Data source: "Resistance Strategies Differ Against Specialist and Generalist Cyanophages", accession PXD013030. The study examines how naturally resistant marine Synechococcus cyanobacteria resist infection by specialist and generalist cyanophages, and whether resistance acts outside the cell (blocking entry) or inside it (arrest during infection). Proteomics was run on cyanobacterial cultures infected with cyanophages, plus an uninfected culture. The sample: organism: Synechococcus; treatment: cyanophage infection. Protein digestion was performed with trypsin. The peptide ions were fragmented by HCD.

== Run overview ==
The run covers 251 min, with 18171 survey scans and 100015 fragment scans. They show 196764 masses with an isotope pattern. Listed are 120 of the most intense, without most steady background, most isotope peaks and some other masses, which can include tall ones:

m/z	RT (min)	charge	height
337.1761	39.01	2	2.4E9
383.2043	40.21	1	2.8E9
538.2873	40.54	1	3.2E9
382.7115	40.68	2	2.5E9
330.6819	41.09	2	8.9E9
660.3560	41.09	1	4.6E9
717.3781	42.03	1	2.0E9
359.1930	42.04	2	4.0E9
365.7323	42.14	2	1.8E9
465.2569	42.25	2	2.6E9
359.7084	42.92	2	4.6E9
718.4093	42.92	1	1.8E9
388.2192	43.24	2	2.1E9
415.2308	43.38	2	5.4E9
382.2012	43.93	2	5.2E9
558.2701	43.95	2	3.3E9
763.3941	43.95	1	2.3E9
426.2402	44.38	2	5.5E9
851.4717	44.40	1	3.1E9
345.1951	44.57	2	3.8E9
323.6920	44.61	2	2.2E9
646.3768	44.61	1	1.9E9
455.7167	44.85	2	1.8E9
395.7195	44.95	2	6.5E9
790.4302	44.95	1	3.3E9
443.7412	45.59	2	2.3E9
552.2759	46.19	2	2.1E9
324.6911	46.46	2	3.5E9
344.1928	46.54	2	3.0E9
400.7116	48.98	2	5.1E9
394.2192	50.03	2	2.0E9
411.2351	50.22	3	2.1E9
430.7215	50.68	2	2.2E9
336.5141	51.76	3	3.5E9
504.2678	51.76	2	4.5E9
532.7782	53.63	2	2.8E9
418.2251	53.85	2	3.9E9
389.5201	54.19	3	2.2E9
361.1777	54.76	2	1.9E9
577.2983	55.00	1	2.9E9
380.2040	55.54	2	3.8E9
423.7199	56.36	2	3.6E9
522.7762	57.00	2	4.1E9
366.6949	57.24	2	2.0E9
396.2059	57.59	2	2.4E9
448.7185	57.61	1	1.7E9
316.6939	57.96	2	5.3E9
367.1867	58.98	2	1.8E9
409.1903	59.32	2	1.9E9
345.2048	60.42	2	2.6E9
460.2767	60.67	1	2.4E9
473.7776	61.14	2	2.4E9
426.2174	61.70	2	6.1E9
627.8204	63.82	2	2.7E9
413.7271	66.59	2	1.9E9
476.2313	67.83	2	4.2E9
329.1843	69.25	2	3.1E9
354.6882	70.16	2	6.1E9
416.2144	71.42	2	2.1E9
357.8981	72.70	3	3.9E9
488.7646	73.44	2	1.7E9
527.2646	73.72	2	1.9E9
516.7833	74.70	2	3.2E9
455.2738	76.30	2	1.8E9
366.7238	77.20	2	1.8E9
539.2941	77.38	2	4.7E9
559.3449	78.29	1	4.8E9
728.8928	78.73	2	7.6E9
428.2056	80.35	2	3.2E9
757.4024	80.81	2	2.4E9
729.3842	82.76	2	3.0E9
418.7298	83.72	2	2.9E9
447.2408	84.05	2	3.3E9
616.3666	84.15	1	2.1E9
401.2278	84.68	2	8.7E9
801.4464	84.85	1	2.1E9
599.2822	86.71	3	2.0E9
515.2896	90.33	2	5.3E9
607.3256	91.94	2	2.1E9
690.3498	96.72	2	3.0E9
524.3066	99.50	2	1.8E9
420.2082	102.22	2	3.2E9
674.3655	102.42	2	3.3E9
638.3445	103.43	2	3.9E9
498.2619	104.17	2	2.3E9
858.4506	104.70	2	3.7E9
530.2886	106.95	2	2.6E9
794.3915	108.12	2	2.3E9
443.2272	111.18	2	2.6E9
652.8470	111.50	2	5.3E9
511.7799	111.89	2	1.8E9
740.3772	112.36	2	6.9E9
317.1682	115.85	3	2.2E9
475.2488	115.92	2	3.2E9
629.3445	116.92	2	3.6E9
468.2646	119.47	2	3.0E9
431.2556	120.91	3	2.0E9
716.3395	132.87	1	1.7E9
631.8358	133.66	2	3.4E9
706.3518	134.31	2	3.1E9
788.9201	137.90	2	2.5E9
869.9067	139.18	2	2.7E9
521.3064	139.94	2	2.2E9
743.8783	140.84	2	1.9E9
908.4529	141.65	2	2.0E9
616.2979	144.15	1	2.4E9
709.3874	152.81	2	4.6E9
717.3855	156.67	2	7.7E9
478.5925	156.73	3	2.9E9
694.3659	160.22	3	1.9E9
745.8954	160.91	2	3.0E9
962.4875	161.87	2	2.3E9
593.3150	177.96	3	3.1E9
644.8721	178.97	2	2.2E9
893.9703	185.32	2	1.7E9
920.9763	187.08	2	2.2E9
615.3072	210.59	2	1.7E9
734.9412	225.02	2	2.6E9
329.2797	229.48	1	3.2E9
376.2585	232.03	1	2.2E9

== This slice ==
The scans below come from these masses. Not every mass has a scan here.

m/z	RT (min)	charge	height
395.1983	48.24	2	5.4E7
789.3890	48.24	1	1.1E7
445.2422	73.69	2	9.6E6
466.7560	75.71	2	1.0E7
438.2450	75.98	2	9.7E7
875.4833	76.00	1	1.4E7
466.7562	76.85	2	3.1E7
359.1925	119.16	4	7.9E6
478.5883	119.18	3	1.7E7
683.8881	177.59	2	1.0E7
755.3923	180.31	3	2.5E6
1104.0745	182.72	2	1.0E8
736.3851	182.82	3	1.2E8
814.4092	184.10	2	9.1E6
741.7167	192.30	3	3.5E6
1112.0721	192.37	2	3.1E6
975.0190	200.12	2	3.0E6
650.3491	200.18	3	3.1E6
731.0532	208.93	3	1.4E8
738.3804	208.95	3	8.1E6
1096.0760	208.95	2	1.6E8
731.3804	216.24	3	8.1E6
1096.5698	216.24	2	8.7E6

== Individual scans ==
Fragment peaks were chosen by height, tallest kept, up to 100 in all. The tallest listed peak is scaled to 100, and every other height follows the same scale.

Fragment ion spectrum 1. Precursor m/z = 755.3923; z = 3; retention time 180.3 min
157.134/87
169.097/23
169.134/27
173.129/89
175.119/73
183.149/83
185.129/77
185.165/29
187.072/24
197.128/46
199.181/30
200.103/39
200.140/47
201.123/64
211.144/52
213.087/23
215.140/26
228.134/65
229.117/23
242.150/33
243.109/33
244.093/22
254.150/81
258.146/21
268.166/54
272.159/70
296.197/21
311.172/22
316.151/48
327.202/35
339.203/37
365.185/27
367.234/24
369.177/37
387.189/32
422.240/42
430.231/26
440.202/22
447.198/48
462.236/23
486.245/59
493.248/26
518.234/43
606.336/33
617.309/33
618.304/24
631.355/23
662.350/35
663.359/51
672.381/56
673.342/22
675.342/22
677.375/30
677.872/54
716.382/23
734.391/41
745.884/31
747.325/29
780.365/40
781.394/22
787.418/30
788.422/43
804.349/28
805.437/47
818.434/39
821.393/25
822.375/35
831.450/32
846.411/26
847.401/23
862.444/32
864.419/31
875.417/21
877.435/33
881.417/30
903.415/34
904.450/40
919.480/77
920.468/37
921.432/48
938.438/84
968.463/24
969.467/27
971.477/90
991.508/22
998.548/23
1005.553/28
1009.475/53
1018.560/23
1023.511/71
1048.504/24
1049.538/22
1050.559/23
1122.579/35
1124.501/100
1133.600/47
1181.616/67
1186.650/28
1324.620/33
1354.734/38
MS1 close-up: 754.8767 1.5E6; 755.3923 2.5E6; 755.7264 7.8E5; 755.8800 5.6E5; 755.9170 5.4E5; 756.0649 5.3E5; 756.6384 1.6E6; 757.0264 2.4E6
Proposed peptide: [Carbamidomethyl]-ETYNSLGVPIGATVQAIQAM[Oxidation]K
Confidence in the match: 30%
Peaks accounted for: 187.072: b1 | 365.185: y3 | 493.248: y4 | 606.336: y5 | 663.359: y13-H2O++ | 672.381: y13++ | 677.375: y6 | 747.325: b6-H2O | 788.422: y7-NH3 | 804.349: b7-H2O | 805.437: y7 | 822.375: b7 | 903.415: b8-H2O | 921.432: b8 | 1005.553: y9 | 1133.600: y11

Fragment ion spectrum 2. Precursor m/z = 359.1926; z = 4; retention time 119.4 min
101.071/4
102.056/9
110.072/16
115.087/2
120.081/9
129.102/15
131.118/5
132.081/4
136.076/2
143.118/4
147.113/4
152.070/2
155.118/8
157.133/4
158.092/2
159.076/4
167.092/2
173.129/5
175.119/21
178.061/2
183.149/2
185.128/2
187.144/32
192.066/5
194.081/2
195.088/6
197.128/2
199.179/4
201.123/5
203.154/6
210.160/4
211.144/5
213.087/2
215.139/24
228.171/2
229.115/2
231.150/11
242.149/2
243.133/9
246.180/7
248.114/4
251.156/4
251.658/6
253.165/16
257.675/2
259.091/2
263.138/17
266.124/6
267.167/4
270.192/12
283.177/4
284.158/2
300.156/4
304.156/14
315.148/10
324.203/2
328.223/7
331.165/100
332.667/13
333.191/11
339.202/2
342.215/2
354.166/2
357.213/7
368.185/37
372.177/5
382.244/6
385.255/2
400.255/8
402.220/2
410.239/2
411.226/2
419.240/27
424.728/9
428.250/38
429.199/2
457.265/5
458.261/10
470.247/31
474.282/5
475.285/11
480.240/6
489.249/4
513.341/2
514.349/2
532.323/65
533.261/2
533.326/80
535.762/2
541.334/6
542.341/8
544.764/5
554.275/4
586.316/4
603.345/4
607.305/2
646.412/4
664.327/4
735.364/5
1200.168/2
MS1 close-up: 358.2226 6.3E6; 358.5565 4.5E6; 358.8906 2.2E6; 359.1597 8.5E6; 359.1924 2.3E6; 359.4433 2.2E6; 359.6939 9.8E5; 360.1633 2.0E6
Proposed peptide: TLLEELAGHHSAR
Confidence in the match: 99%
Peaks accounted for: 102.056: immonium E | 110.072: immonium H | 158.092: y1-NH3 | 175.119: y1 | 187.144: a2 | 197.128: b2-H2O | 215.139: b2 | 242.149: internal LAG | 266.124: internal AGH | 304.156: y5++ | 328.223: b3 | 332.667: y6++ | 333.191: y3 | 354.166: internal LEE-H2O | 368.185: y7++ | 372.177: internal LEE | 424.728: y8++ | 457.265: b4 | 470.247: y4 | 480.240: y9-H2O++ | 489.249: y9++ | 544.764: y10-H2O++ | 607.305: y5 | 664.327: y6 | 735.364: y7

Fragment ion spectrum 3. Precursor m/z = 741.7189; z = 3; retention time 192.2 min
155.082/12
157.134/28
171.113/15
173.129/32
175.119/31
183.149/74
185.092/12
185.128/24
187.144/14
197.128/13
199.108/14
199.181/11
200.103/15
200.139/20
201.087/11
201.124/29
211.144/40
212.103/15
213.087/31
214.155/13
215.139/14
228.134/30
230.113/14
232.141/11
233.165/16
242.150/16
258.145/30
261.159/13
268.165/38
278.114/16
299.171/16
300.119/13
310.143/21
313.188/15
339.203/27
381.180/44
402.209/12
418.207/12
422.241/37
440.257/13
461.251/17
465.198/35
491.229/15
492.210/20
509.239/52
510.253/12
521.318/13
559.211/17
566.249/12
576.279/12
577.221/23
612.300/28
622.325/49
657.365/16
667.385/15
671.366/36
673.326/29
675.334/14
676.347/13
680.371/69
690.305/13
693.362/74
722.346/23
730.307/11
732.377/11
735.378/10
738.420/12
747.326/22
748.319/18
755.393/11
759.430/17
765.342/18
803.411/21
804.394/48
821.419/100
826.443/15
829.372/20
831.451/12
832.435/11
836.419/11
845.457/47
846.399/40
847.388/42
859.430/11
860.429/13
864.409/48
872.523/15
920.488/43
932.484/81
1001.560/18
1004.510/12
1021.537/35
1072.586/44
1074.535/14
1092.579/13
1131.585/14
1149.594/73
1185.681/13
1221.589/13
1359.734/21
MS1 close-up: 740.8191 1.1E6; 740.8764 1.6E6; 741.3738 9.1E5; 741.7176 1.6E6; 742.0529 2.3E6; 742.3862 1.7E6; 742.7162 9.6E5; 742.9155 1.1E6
Proposed peptide: ETYNSLGVPIGATVQAIQAM[Dioxidation]K
Confidence in the match: 90%
Peaks accounted for: 157.134: internal AI-CO | 171.113: internal LG | 173.129: internal SL-CO | 183.149: internal PI-CO | 185.128: internal AI | 197.128: internal VP | 200.103: internal QA | 200.139: internal VQ-CO | 201.124: internal SL | 211.144: internal PI | 212.103: internal GAT-H2O | 213.087: b2-H2O | 214.155: internal IQ-CO | 228.134: internal VQ | 230.113: internal GAT | 242.150: internal IQ | 258.145: internal SLG | 268.165: internal PIG | 278.114: internal YN | 299.171: internal VQA | 310.143: y2 | 313.188: internal QAI | 339.203: internal PIGA | 381.180: y3 | 491.229: y4-H2O | 492.210: y4-NH3 | 509.239: y4 | 577.221: b5-H2O | 622.325: y5 | 671.366: y13-H2O++ | 680.371: y13++ | 690.305: b6-H2O | 693.362: y6 | 747.326: b7-H2O | 748.319: b7-NH3 | 765.342: b7 | 804.394: y7-NH3 | 821.419: y7 | 836.419: a8 | 846.399: b8-H2O | 847.388: b8-NH3 | 864.409: b8 | 920.488: y8 | 1004.510: y9-NH3 | 1021.537: y9 | 1092.579: y10 | 1149.594: y11 | 1359.734: y13

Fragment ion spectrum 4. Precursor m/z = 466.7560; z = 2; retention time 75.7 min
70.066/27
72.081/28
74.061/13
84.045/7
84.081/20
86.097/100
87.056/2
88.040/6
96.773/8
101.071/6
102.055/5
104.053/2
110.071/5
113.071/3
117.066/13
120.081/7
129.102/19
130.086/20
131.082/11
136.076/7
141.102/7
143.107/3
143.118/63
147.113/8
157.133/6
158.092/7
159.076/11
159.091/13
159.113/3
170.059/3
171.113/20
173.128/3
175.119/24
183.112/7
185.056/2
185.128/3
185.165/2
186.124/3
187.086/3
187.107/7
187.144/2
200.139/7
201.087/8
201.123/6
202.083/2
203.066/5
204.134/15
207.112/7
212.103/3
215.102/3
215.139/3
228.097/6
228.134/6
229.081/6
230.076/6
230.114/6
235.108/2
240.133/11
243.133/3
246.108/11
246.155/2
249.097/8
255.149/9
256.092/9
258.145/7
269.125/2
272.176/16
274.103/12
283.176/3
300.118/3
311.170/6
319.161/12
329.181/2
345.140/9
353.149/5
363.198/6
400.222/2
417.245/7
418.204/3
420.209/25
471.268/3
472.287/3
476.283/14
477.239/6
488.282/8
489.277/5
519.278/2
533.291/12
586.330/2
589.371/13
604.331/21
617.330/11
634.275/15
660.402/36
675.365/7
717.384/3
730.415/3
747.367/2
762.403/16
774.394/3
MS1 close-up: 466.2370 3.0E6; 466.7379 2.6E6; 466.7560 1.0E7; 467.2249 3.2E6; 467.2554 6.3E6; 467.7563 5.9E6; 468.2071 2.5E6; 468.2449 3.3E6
Proposed peptide: GLSAAITD[Carbamidomethyl]K
Confidence in the match: 55%
Other candidates: GLSAAITDK[Carbamidomethyl] [20%]
Peaks accounted for (top candidate): 74.061: immonium T | 84.081: immonium K-NH3 | 86.097: immonium L/I | 129.102: y1-H2O | 130.086: y1-NH3 | 143.118: a2 | 147.113: y1 | 171.113: b2 | 212.103: internal SAA-H2O | 230.114: internal SAA | 240.133: b3-H2O | 258.145: b3 | 311.170: b4-H2O | 319.161: y2 | 329.181: b4 | 400.222: b5 | 420.209: y3 | 533.291: y4 | 604.331: y5 | 675.365: y6 | 762.403: y7

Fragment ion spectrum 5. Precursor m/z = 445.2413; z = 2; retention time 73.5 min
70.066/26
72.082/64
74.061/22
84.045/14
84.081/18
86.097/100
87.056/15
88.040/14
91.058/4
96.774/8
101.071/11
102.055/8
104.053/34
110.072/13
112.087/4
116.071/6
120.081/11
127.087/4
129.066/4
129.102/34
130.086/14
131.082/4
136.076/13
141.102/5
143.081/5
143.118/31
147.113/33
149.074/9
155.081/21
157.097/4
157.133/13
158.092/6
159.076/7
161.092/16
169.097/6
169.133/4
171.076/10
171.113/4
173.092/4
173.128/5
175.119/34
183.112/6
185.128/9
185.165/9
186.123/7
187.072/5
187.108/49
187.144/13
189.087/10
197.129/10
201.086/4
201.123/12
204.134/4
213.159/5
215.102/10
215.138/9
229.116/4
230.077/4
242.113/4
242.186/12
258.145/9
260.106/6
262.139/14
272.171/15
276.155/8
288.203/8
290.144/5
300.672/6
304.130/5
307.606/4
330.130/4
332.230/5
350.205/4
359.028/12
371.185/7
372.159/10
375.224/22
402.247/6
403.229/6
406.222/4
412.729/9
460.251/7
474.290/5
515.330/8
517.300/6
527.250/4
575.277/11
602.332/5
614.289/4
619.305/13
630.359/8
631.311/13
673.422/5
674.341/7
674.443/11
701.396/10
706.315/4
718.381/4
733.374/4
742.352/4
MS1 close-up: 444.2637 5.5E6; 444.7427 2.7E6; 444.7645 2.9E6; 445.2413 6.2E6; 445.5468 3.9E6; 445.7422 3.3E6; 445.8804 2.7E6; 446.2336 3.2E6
Proposed peptide: TSADILNR
Confidence in the match: 80%
Peaks accounted for: 74.061: a1 | 86.097: immonium L/I | 87.056: immonium N | 88.040: immonium D | 112.087: immonium R-NH3 | 158.092: y1-NH3 | 161.092: a2 | 171.076: b2-H2O | 175.119: y1 | 189.087: b2 | 242.113: b3-H2O | 402.247: y3 | 515.330: y4 | 630.359: y5 | 701.396: y6

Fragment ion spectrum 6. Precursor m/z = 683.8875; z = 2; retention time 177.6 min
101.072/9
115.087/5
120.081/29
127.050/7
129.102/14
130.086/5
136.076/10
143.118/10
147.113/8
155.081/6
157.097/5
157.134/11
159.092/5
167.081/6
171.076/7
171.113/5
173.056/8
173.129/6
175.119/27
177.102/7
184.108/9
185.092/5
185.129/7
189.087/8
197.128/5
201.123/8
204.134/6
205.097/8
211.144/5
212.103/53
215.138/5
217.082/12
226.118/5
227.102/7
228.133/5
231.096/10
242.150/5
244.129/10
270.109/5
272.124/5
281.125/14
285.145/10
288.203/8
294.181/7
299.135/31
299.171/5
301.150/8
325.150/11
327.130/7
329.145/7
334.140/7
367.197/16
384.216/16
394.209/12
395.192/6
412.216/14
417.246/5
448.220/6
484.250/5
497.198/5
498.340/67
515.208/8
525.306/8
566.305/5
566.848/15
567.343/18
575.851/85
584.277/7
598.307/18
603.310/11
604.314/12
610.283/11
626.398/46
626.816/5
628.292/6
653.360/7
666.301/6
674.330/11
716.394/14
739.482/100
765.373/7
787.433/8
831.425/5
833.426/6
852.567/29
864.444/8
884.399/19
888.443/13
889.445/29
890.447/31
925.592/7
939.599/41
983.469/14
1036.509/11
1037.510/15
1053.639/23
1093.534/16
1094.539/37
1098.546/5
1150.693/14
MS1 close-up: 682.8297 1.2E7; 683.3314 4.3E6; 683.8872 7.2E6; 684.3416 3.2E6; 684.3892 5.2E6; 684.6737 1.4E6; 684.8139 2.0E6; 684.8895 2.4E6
Proposed peptide: TDPNSILQPLLR
Confidence in the match: 99%
Peaks accounted for: 101.072: immonium Q | 175.119: y1 | 189.087: a2 | 217.082: b2 | 281.125: internal PNS-H2O | 288.203: y2 | 299.135: internal PNS | 327.130: internal DPN | 412.216: internal PNSI | 497.198: b5-H2O | 498.340: y4 | 515.208: b5 | 525.306: internal PNSIL | 566.848: y10-H2O++ | 567.343: y10-NH3++ | 575.851: y10++ | 610.283: b6-H2O | 626.398: y5 | 628.292: b6 | 653.360: internal PNSILQ | 739.482: y6 | 852.567: y7 | 939.599: y8 | 1053.639: y9 | 1150.693: y10

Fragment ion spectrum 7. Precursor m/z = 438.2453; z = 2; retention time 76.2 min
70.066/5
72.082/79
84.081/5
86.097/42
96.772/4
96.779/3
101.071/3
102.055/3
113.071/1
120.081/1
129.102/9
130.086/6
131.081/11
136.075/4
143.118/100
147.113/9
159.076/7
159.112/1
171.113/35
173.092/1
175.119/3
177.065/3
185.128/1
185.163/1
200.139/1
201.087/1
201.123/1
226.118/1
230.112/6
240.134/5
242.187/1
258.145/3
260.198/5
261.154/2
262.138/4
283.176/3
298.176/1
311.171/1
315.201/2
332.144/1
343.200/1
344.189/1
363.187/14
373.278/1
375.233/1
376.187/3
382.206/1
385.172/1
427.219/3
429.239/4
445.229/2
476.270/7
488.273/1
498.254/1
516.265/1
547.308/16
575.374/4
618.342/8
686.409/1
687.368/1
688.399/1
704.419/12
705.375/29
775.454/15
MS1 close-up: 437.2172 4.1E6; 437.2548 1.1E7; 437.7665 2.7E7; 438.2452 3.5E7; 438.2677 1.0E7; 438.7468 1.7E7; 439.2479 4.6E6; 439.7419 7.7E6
Proposed peptide: GLSAAITDK
Confidence in the match: 99%
Peaks accounted for: 84.081: immonium K-NH3 | 86.097: immonium L/I | 129.102: y1-H2O | 130.086: y1-NH3 | 131.081: internal SA-CO | 143.118: a2 | 147.113: y1 | 159.076: internal SA | 171.113: b2 | 185.128: internal AI | 201.123: internal LS | 230.112: internal SAA | 240.134: b3-H2O | 258.145: b3 | 262.138: y2 | 311.171: b4-H2O | 343.200: internal LSAA | 344.189: y7-H2O++ | 363.187: y3 | 382.206: b5-H2O | 429.239: p-H2O++ | 476.270: y4 | 547.308: y5 | 618.342: y6 | 687.368: y7-H2O | 705.375: y7

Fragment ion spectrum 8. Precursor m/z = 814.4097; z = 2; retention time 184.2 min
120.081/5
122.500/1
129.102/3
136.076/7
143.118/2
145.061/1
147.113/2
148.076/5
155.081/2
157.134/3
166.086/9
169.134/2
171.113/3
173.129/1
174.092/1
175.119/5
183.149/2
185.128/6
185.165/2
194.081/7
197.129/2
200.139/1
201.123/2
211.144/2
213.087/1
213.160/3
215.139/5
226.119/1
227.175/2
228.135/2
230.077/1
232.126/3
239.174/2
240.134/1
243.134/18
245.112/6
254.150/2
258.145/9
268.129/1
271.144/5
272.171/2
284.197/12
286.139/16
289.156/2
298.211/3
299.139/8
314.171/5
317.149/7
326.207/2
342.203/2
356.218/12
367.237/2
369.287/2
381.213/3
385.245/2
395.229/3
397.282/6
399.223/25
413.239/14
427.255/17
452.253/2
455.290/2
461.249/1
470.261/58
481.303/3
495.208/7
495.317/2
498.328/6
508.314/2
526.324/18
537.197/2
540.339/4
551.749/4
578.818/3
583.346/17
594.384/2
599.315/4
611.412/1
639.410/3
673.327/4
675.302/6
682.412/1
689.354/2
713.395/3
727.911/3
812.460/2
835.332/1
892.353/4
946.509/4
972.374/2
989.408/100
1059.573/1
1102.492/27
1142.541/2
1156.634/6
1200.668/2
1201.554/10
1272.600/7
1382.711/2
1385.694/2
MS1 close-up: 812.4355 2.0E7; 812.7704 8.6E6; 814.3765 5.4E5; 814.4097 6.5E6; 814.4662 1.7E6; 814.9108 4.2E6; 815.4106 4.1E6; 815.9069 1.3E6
Proposed peptide: LEIAVLPGC[Carbamidomethyl]PWC[Carbamidomethyl]GR
Confidence in the match: 99%
Peaks accounted for: 143.118: internal AV-CO | 155.081: internal PG | 157.134: internal IA-CO | 171.113: internal AV | 175.119: y1 | 183.149: internal LP-CO | 185.128: internal IA | 185.165: internal VL-CO | 211.144: internal LP | 213.160: internal VL | 215.139: a2 | 243.134: b2 | 284.197: internal IAV | 314.171: internal EIA | 356.218: b3 | 367.237: internal VLPG | 397.282: internal IAVL | 413.239: internal EIAV | 427.255: b4 | 495.208: y8++ | 498.328: a5 | 508.314: b5-H2O | 526.324: b5 | 551.749: y9++ | 611.412: a6 | 639.410: b6 | 675.302: y5 | 835.332: y6 | 892.353: y7 | 972.374: y8-NH3 | 989.408: y8 | 1102.492: y9 | 1201.554: y10 | 1272.600: y11

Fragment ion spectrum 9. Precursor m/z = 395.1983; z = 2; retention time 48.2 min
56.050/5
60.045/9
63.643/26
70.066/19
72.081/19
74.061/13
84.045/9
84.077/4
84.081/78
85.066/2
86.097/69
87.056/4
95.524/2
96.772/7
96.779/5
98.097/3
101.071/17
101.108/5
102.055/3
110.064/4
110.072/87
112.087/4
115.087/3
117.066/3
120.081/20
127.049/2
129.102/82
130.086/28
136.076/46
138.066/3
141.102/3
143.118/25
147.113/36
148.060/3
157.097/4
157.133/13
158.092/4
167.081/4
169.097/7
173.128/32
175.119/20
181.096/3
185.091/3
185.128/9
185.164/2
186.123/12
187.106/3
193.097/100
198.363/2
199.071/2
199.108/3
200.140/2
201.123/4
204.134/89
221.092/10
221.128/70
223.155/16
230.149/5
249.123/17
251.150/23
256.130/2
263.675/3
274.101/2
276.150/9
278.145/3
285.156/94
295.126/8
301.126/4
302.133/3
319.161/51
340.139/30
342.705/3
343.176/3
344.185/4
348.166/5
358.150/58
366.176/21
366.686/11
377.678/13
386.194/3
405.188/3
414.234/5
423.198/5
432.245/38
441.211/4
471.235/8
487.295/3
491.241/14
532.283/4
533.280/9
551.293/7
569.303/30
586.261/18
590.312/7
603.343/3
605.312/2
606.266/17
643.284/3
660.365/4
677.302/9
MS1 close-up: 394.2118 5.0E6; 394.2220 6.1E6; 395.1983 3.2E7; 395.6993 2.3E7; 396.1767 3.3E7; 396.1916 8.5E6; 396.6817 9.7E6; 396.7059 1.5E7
Proposed peptide: GYHLN[Deamidated]GK
Confidence in the match: 99%
Peaks accounted for: 84.081: immonium K-NH3 | 86.097: immonium L/I | 101.108: immonium K | 110.072: immonium H | 129.102: y1-H2O | 130.086: y1-NH3 | 136.076: immonium Y | 147.113: y1 | 186.123: y2-H2O | 187.106: y2-NH3 | 193.097: a2 | 204.134: y2 | 221.092: b2 | 223.155: internal HL-CO | 251.150: internal HL | 285.156: y5++ | 302.133: y3-NH3 | 319.161: y3 | 340.139: b3-H2O | 358.150: b3 | 366.176: internal HLN[Deamidated] | 366.686: y6++ | 386.194: p-H2O++ | 414.234: y4-H2O | 423.198: internal HLN[Deamidated]G | 432.245: y4 | 471.235: b4 | 569.303: y5 | 586.261: b5 | 643.284: b6

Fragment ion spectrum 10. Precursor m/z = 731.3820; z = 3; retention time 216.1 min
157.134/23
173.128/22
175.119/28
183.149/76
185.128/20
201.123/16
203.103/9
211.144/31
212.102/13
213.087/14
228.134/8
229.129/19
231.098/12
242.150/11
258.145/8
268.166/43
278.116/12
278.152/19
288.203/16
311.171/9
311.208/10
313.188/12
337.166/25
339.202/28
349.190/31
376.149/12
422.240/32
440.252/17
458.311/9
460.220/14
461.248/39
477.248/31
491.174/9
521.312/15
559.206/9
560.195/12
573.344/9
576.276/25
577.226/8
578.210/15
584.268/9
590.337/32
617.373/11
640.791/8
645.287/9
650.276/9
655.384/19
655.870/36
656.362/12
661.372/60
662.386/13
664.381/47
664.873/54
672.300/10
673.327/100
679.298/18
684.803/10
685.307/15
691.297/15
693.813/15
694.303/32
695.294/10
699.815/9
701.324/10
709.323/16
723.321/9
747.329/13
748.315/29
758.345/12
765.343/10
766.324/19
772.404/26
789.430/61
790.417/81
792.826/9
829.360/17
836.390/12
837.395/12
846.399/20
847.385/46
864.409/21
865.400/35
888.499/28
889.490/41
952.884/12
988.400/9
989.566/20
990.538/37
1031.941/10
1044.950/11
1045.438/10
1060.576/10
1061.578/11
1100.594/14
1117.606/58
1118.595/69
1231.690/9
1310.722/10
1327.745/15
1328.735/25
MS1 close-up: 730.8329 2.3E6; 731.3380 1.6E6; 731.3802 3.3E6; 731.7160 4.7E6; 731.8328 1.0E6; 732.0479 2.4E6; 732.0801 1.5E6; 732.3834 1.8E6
Relative to scan 3, this peptide measures about 31.01 Da lighter. The peaks in common include that scan's b7 and b8. Shifted by that mass: that scan's y7 to 790.417, y8 to 889.490, y9 to 990.538, y10 to 1061.578, y11 to 1118.595.
Proposed peptide: ETYNSLGVPIGATVQ[Deamidated]AIQAMK
Confidence in the match: 95%
Peaks accounted for: 203.103: a2 | 213.087: b2-H2O | 231.098: b2 | 242.150: internal IGA | 258.145: internal SLG | 268.166: internal PIG | 278.152: y2 | 313.188: internal AIQ | 339.202: internal PIGA | 349.190: y3 | 376.149: b3-H2O | 440.252: internal PIGAT | 460.220: y4-NH3 | 477.248: y4 | 491.174: b4-NH3 | 577.226: b5-H2O | 578.210: b5-NH3 | 590.337: y5 | 655.870: y13-H2O++ | 656.362: y13-NH3++ | 661.372: y6 | 664.873: y13++ | 691.297: b6-NH3 | 747.329: b7-H2O | 748.315: b7-NH3 | 765.343: b7 | 790.417: y7 | 846.399: b8-H2O | 847.385: b8-NH3 | 864.409: b8 | 889.490: y8 | 990.538: y9 | 1061.578: y10 | 1100.594: y11-H2O | 1118.595: y11 | 1231.690: y12 | 1310.722: y13-H2O | 1328.735: y13

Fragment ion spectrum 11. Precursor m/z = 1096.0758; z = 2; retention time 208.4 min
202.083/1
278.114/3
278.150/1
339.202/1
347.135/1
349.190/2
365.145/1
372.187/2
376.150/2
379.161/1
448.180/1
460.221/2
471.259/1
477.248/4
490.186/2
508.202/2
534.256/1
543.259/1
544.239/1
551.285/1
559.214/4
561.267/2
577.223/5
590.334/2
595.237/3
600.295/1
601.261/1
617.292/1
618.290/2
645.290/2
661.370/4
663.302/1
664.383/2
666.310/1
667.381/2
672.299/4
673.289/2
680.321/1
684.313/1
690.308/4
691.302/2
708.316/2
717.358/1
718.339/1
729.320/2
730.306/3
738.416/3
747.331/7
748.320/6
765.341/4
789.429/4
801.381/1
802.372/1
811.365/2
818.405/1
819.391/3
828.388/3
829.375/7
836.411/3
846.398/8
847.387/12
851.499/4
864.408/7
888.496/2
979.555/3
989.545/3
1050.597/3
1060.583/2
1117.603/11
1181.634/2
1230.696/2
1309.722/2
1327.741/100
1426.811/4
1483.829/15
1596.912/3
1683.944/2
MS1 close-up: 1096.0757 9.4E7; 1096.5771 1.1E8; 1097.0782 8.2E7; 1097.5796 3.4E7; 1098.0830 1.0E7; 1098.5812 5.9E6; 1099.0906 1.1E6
Against scan 10, the neutral mass is about 0.99 Da lighter. The peaks in common include that scan's b7, b8, y2, y3, y4, y5 and y6. Shifted by that mass: scan 10's y7 to 789.429, y8 to 888.496, y9 to 989.545, y10 to 1060.583, y11 to 1117.603.
Proposed peptide: ETYNSLGVPIGATVQAIQAMK
Confidence in the match: 99%
Peaks accounted for: 202.083: internal NS | 278.114: internal YN | 278.150: y2 | 339.202: internal PIGA | 347.135: internal YNS-H2O | 349.190: y3 | 365.145: internal YNS | 372.187: internal NSLG | 376.150: b3-H2O | 379.161: internal TYN | 460.221: y4-NH3 | 477.248: y4 | 508.202: b4 | 577.223: b5-H2O | 590.334: y5 | 595.237: b5 | 661.370: y6 | 680.321: a6 | 690.308: b6-H2O | 708.316: b6 | 747.331: b7-H2O | 748.320: b7-NH3 | 765.341: b7 | 789.429: y7 | 836.411: a8 | 846.398: b8-H2O | 847.387: b8-NH3 | 864.408: b8 | 888.496: y8 | 989.545: y9 | 1060.583: y10 | 1117.603: y11 | 1230.696: y12 | 1309.722: y13-H2O | 1327.741: y13 | 1426.811: y14 | 1483.829: y15 | 1596.912: y16 | 1683.944: y17

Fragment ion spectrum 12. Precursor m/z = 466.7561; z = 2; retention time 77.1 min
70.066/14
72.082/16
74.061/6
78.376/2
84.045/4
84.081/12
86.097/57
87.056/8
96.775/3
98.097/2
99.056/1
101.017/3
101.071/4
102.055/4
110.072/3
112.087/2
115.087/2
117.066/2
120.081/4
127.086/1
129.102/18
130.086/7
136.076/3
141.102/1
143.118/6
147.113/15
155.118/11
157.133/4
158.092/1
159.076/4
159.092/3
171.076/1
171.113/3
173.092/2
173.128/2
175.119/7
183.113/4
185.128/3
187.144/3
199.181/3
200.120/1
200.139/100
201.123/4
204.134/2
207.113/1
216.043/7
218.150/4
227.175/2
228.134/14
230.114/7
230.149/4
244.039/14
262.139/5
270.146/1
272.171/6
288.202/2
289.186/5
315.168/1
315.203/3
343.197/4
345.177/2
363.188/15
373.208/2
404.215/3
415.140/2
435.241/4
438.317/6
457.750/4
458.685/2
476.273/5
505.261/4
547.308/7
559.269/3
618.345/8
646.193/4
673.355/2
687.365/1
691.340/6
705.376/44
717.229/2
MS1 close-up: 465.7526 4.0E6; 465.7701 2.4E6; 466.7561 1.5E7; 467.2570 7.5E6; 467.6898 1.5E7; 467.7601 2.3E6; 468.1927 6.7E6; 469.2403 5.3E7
Relative to scan 7, the neutral mass is about 57.02 Da heavier. The peaks in common include that scan's y1, y2, y3, y4, y5, y6 and y7. Moved by the same mass: that scan's b2 to 228.134, b3 to 315.168.
Proposed peptide: [Carbamidomethyl]-GLSAAITDK
Confidence in the match: 65%
Peaks accounted for: 74.061: immonium T | 84.081: immonium K-NH3 | 86.097: immonium L/I | 87.056: a1 | 129.102: y1-H2O | 130.086: y1-NH3 | 147.113: y1 | 157.133: internal AI-CO | 159.076: internal SA | 173.128: internal LS-CO | 183.113: internal LS-H2O | 185.128: internal AI | 200.139: a2 | 201.123: internal LS | 228.134: b2 | 230.114: internal SAA | 262.139: y2 | 315.168: b3 | 343.197: internal LSAA | 345.177: y3-H2O | 363.188: y3 | 457.750: p-H2O++ | 476.273: y4 | 547.308: y5 | 618.345: y6 | 687.365: y7-H2O | 705.376: y7

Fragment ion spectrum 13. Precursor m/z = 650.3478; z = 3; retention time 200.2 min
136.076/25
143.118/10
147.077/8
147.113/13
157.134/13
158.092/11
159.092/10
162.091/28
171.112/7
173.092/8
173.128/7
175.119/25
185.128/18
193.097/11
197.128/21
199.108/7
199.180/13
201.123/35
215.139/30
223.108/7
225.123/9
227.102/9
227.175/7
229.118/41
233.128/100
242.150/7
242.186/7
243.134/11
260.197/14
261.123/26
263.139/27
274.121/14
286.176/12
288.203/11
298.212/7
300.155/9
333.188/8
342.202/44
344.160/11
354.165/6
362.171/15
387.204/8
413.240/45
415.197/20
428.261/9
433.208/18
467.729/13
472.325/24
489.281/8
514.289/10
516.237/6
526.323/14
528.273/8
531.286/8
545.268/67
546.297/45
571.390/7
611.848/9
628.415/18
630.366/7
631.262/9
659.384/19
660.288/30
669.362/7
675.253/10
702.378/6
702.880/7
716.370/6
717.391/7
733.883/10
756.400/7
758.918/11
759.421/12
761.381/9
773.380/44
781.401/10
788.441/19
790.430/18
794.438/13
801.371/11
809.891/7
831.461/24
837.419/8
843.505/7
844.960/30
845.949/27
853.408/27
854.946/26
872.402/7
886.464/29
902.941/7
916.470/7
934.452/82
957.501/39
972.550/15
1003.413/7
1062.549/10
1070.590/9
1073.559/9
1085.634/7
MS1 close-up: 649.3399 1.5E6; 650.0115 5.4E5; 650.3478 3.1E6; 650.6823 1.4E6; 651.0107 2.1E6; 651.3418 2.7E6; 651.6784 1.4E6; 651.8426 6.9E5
Proposed peptide: [Delta:H(2)C(2)]-AYTALLDLKPGDEFEIK
Confidence in the match: 85%
Peaks accounted for: 136.076: immonium Y | 147.113: y1 | 233.128: a2 | 242.186: y2-H2O | 260.197: y2 | 261.123: b2 | 286.176: internal TAL | 298.212: internal ALL | 342.202: internal LLD | 344.160: b3-H2O | 362.171: b3 | 413.240: internal ALLD | 415.197: b4-H2O | 433.208: b4 | 467.729: y8++ | 546.297: b5 | 659.384: b6 | 702.378: y12++ | 702.880: y12++ isotope | 756.400: b7-H2O | 758.918: y13++ | 759.421: y13++ isotope | 794.438: y14++ | 844.960: y15++ | 934.452: y8 | 1062.549: y9

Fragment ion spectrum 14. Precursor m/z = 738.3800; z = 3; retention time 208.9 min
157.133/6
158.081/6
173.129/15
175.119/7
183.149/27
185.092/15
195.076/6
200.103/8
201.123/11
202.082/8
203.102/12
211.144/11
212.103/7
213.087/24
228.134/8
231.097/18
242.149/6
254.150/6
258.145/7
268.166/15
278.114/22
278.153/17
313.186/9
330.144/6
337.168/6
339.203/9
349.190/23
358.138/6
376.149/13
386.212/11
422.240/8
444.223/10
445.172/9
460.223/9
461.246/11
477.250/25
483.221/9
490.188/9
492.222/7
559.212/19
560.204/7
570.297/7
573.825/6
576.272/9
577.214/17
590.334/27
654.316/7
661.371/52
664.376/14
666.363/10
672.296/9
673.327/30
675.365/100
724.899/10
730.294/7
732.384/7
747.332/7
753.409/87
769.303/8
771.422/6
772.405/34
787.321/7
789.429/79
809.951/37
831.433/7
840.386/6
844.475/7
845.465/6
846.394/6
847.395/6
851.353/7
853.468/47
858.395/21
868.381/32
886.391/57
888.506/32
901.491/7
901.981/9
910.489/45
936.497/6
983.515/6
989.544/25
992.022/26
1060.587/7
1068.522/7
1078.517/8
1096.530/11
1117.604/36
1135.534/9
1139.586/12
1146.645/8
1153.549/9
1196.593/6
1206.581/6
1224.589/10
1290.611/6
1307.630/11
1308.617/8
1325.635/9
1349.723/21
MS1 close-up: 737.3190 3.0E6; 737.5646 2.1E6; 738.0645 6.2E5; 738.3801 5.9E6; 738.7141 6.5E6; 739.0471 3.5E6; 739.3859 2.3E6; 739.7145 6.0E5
Proposed peptide: unassigned

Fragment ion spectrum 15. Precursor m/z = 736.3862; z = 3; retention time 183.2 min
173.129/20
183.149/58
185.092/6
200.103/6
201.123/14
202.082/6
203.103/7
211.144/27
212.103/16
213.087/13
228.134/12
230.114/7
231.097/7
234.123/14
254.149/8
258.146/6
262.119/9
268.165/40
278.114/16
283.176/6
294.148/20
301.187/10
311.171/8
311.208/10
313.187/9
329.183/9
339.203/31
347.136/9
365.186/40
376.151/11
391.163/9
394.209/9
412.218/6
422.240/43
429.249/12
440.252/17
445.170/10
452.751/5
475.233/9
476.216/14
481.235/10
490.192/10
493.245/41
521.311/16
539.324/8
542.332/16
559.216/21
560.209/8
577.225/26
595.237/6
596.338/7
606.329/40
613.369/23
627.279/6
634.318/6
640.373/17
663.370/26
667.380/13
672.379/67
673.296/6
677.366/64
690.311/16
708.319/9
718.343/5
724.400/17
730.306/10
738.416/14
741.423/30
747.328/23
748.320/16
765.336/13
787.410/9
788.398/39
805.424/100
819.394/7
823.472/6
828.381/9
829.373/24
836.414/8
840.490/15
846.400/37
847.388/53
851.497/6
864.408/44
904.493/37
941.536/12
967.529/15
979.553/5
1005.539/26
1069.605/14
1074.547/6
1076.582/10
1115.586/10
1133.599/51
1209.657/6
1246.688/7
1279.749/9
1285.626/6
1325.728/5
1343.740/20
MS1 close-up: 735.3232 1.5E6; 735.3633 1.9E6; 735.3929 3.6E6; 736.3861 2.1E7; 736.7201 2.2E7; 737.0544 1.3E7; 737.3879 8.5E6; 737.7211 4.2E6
Compared with scan 11, the neutral mass is about 16.00 Da heavier. The peaks in common include scan 11's b5, b6, b7 and b8. Moved by the same mass: scan 11's y2 to 294.148, y3 to 365.186, y4 to 493.245, y5 to 606.329, y6 to 677.366.
Proposed peptide: ETYNSLGVPIGATVQAIQAM[Oxidation]K
Confidence in the match: 99%
Peaks accounted for: 173.129: internal SL-CO | 183.149: internal PI-CO | 200.103: internal QA | 201.123: internal SL | 202.082: internal NS | 203.103: a2 | 211.144: internal PI | 212.103: internal GAT-H2O | 213.087: b2-H2O | 228.134: internal VQ | 230.114: internal GAT | 231.097: b2 | 254.149: internal GVP | 258.146: internal SLG | 268.165: internal PIG | 278.114: internal YN | 294.148: y2 | 301.187: y3-CH4SO | 311.171: internal TVQ-H2O | 313.187: internal QAI | 329.183: internal TVQ | 339.203: internal PIGA | 347.136: internal QAM[Oxidation] | 365.186: y3 | 376.151: b3-H2O | 429.249: y4-CH4SO | 440.252: internal PIGAT | 452.751: y8++ | 475.233: y4-H2O | 476.216: y4-NH3 | 490.192: b4-H2O | 493.245: y4 | 542.332: y5-CH4SO | 577.225: b5-H2O | 595.237: b5 | 606.329: y5 | 613.369: y6-CH4SO | 663.370: y13-H2O++ | 677.366: y6 | 690.311: b6-H2O | 708.319: b6 | 741.423: y7-CH4SO | 747.328: b7-H2O | 748.320: b7-NH3 | 765.336: b7 | 788.398: y7-NH3 | 805.424: y7 | 836.414: a8 | 840.490: y8-CH4SO | 846.400: b8-H2O | 847.388: b8-NH3 | 864.408: b8 | 904.493: y8 | 1005.539: y9 | 1069.605: y11-CH4SO | 1074.547: b10 | 1076.582: y10 | 1115.586: y11-H2O | 1133.599: y11 | 1246.688: y12 | 1325.728: y13-H2O | 1343.740: y13

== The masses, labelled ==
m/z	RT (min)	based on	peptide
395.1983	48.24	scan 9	GYHLN[Deamidated]GK
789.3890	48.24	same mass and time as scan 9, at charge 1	GYHLN[Deamidated]GK
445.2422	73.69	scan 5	TSADILNR (uncertain)
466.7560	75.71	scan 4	GLSAAITD[Carbamidomethyl]K (uncertain)
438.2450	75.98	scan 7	GLSAAITDK
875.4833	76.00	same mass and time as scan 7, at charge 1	GLSAAITDK
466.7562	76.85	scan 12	[Carbamidomethyl]-GLSAAITDK (uncertain)
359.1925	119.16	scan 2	TLLEELAGHHSAR
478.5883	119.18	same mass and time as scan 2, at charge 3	TLLEELAGHHSAR
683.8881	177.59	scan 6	TDPNSILQPLLR
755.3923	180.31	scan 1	[Carbamidomethyl]-ETYNSLGVPIGATVQAIQAM[Oxidation]K (only a guess)
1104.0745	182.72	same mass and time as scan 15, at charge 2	ETYNSLGVPIGATVQAIQAM[Oxidation]K
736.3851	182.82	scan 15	ETYNSLGVPIGATVQAIQAM[Oxidation]K
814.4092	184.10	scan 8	LEIAVLPGC[Carbamidomethyl]PWC[Carbamidomethyl]GR
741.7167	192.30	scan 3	ETYNSLGVPIGATVQAIQAM[Dioxidation]K
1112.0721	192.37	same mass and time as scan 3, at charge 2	ETYNSLGVPIGATVQAIQAM[Dioxidation]K
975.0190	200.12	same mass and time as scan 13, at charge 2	[Delta:H(2)C(2)]-AYTALLDLKPGDEFEIK
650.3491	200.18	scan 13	[Delta:H(2)C(2)]-AYTALLDLKPGDEFEIK
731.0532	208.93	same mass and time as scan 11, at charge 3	ETYNSLGVPIGATVQAIQAMK
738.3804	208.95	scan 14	unknown
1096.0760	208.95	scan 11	ETYNSLGVPIGATVQAIQAMK
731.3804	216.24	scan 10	ETYNSLGVPIGATVQ[Deamidated]AIQAMK
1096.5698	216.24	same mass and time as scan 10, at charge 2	ETYNSLGVPIGATVQ[Deamidated]AIQAMK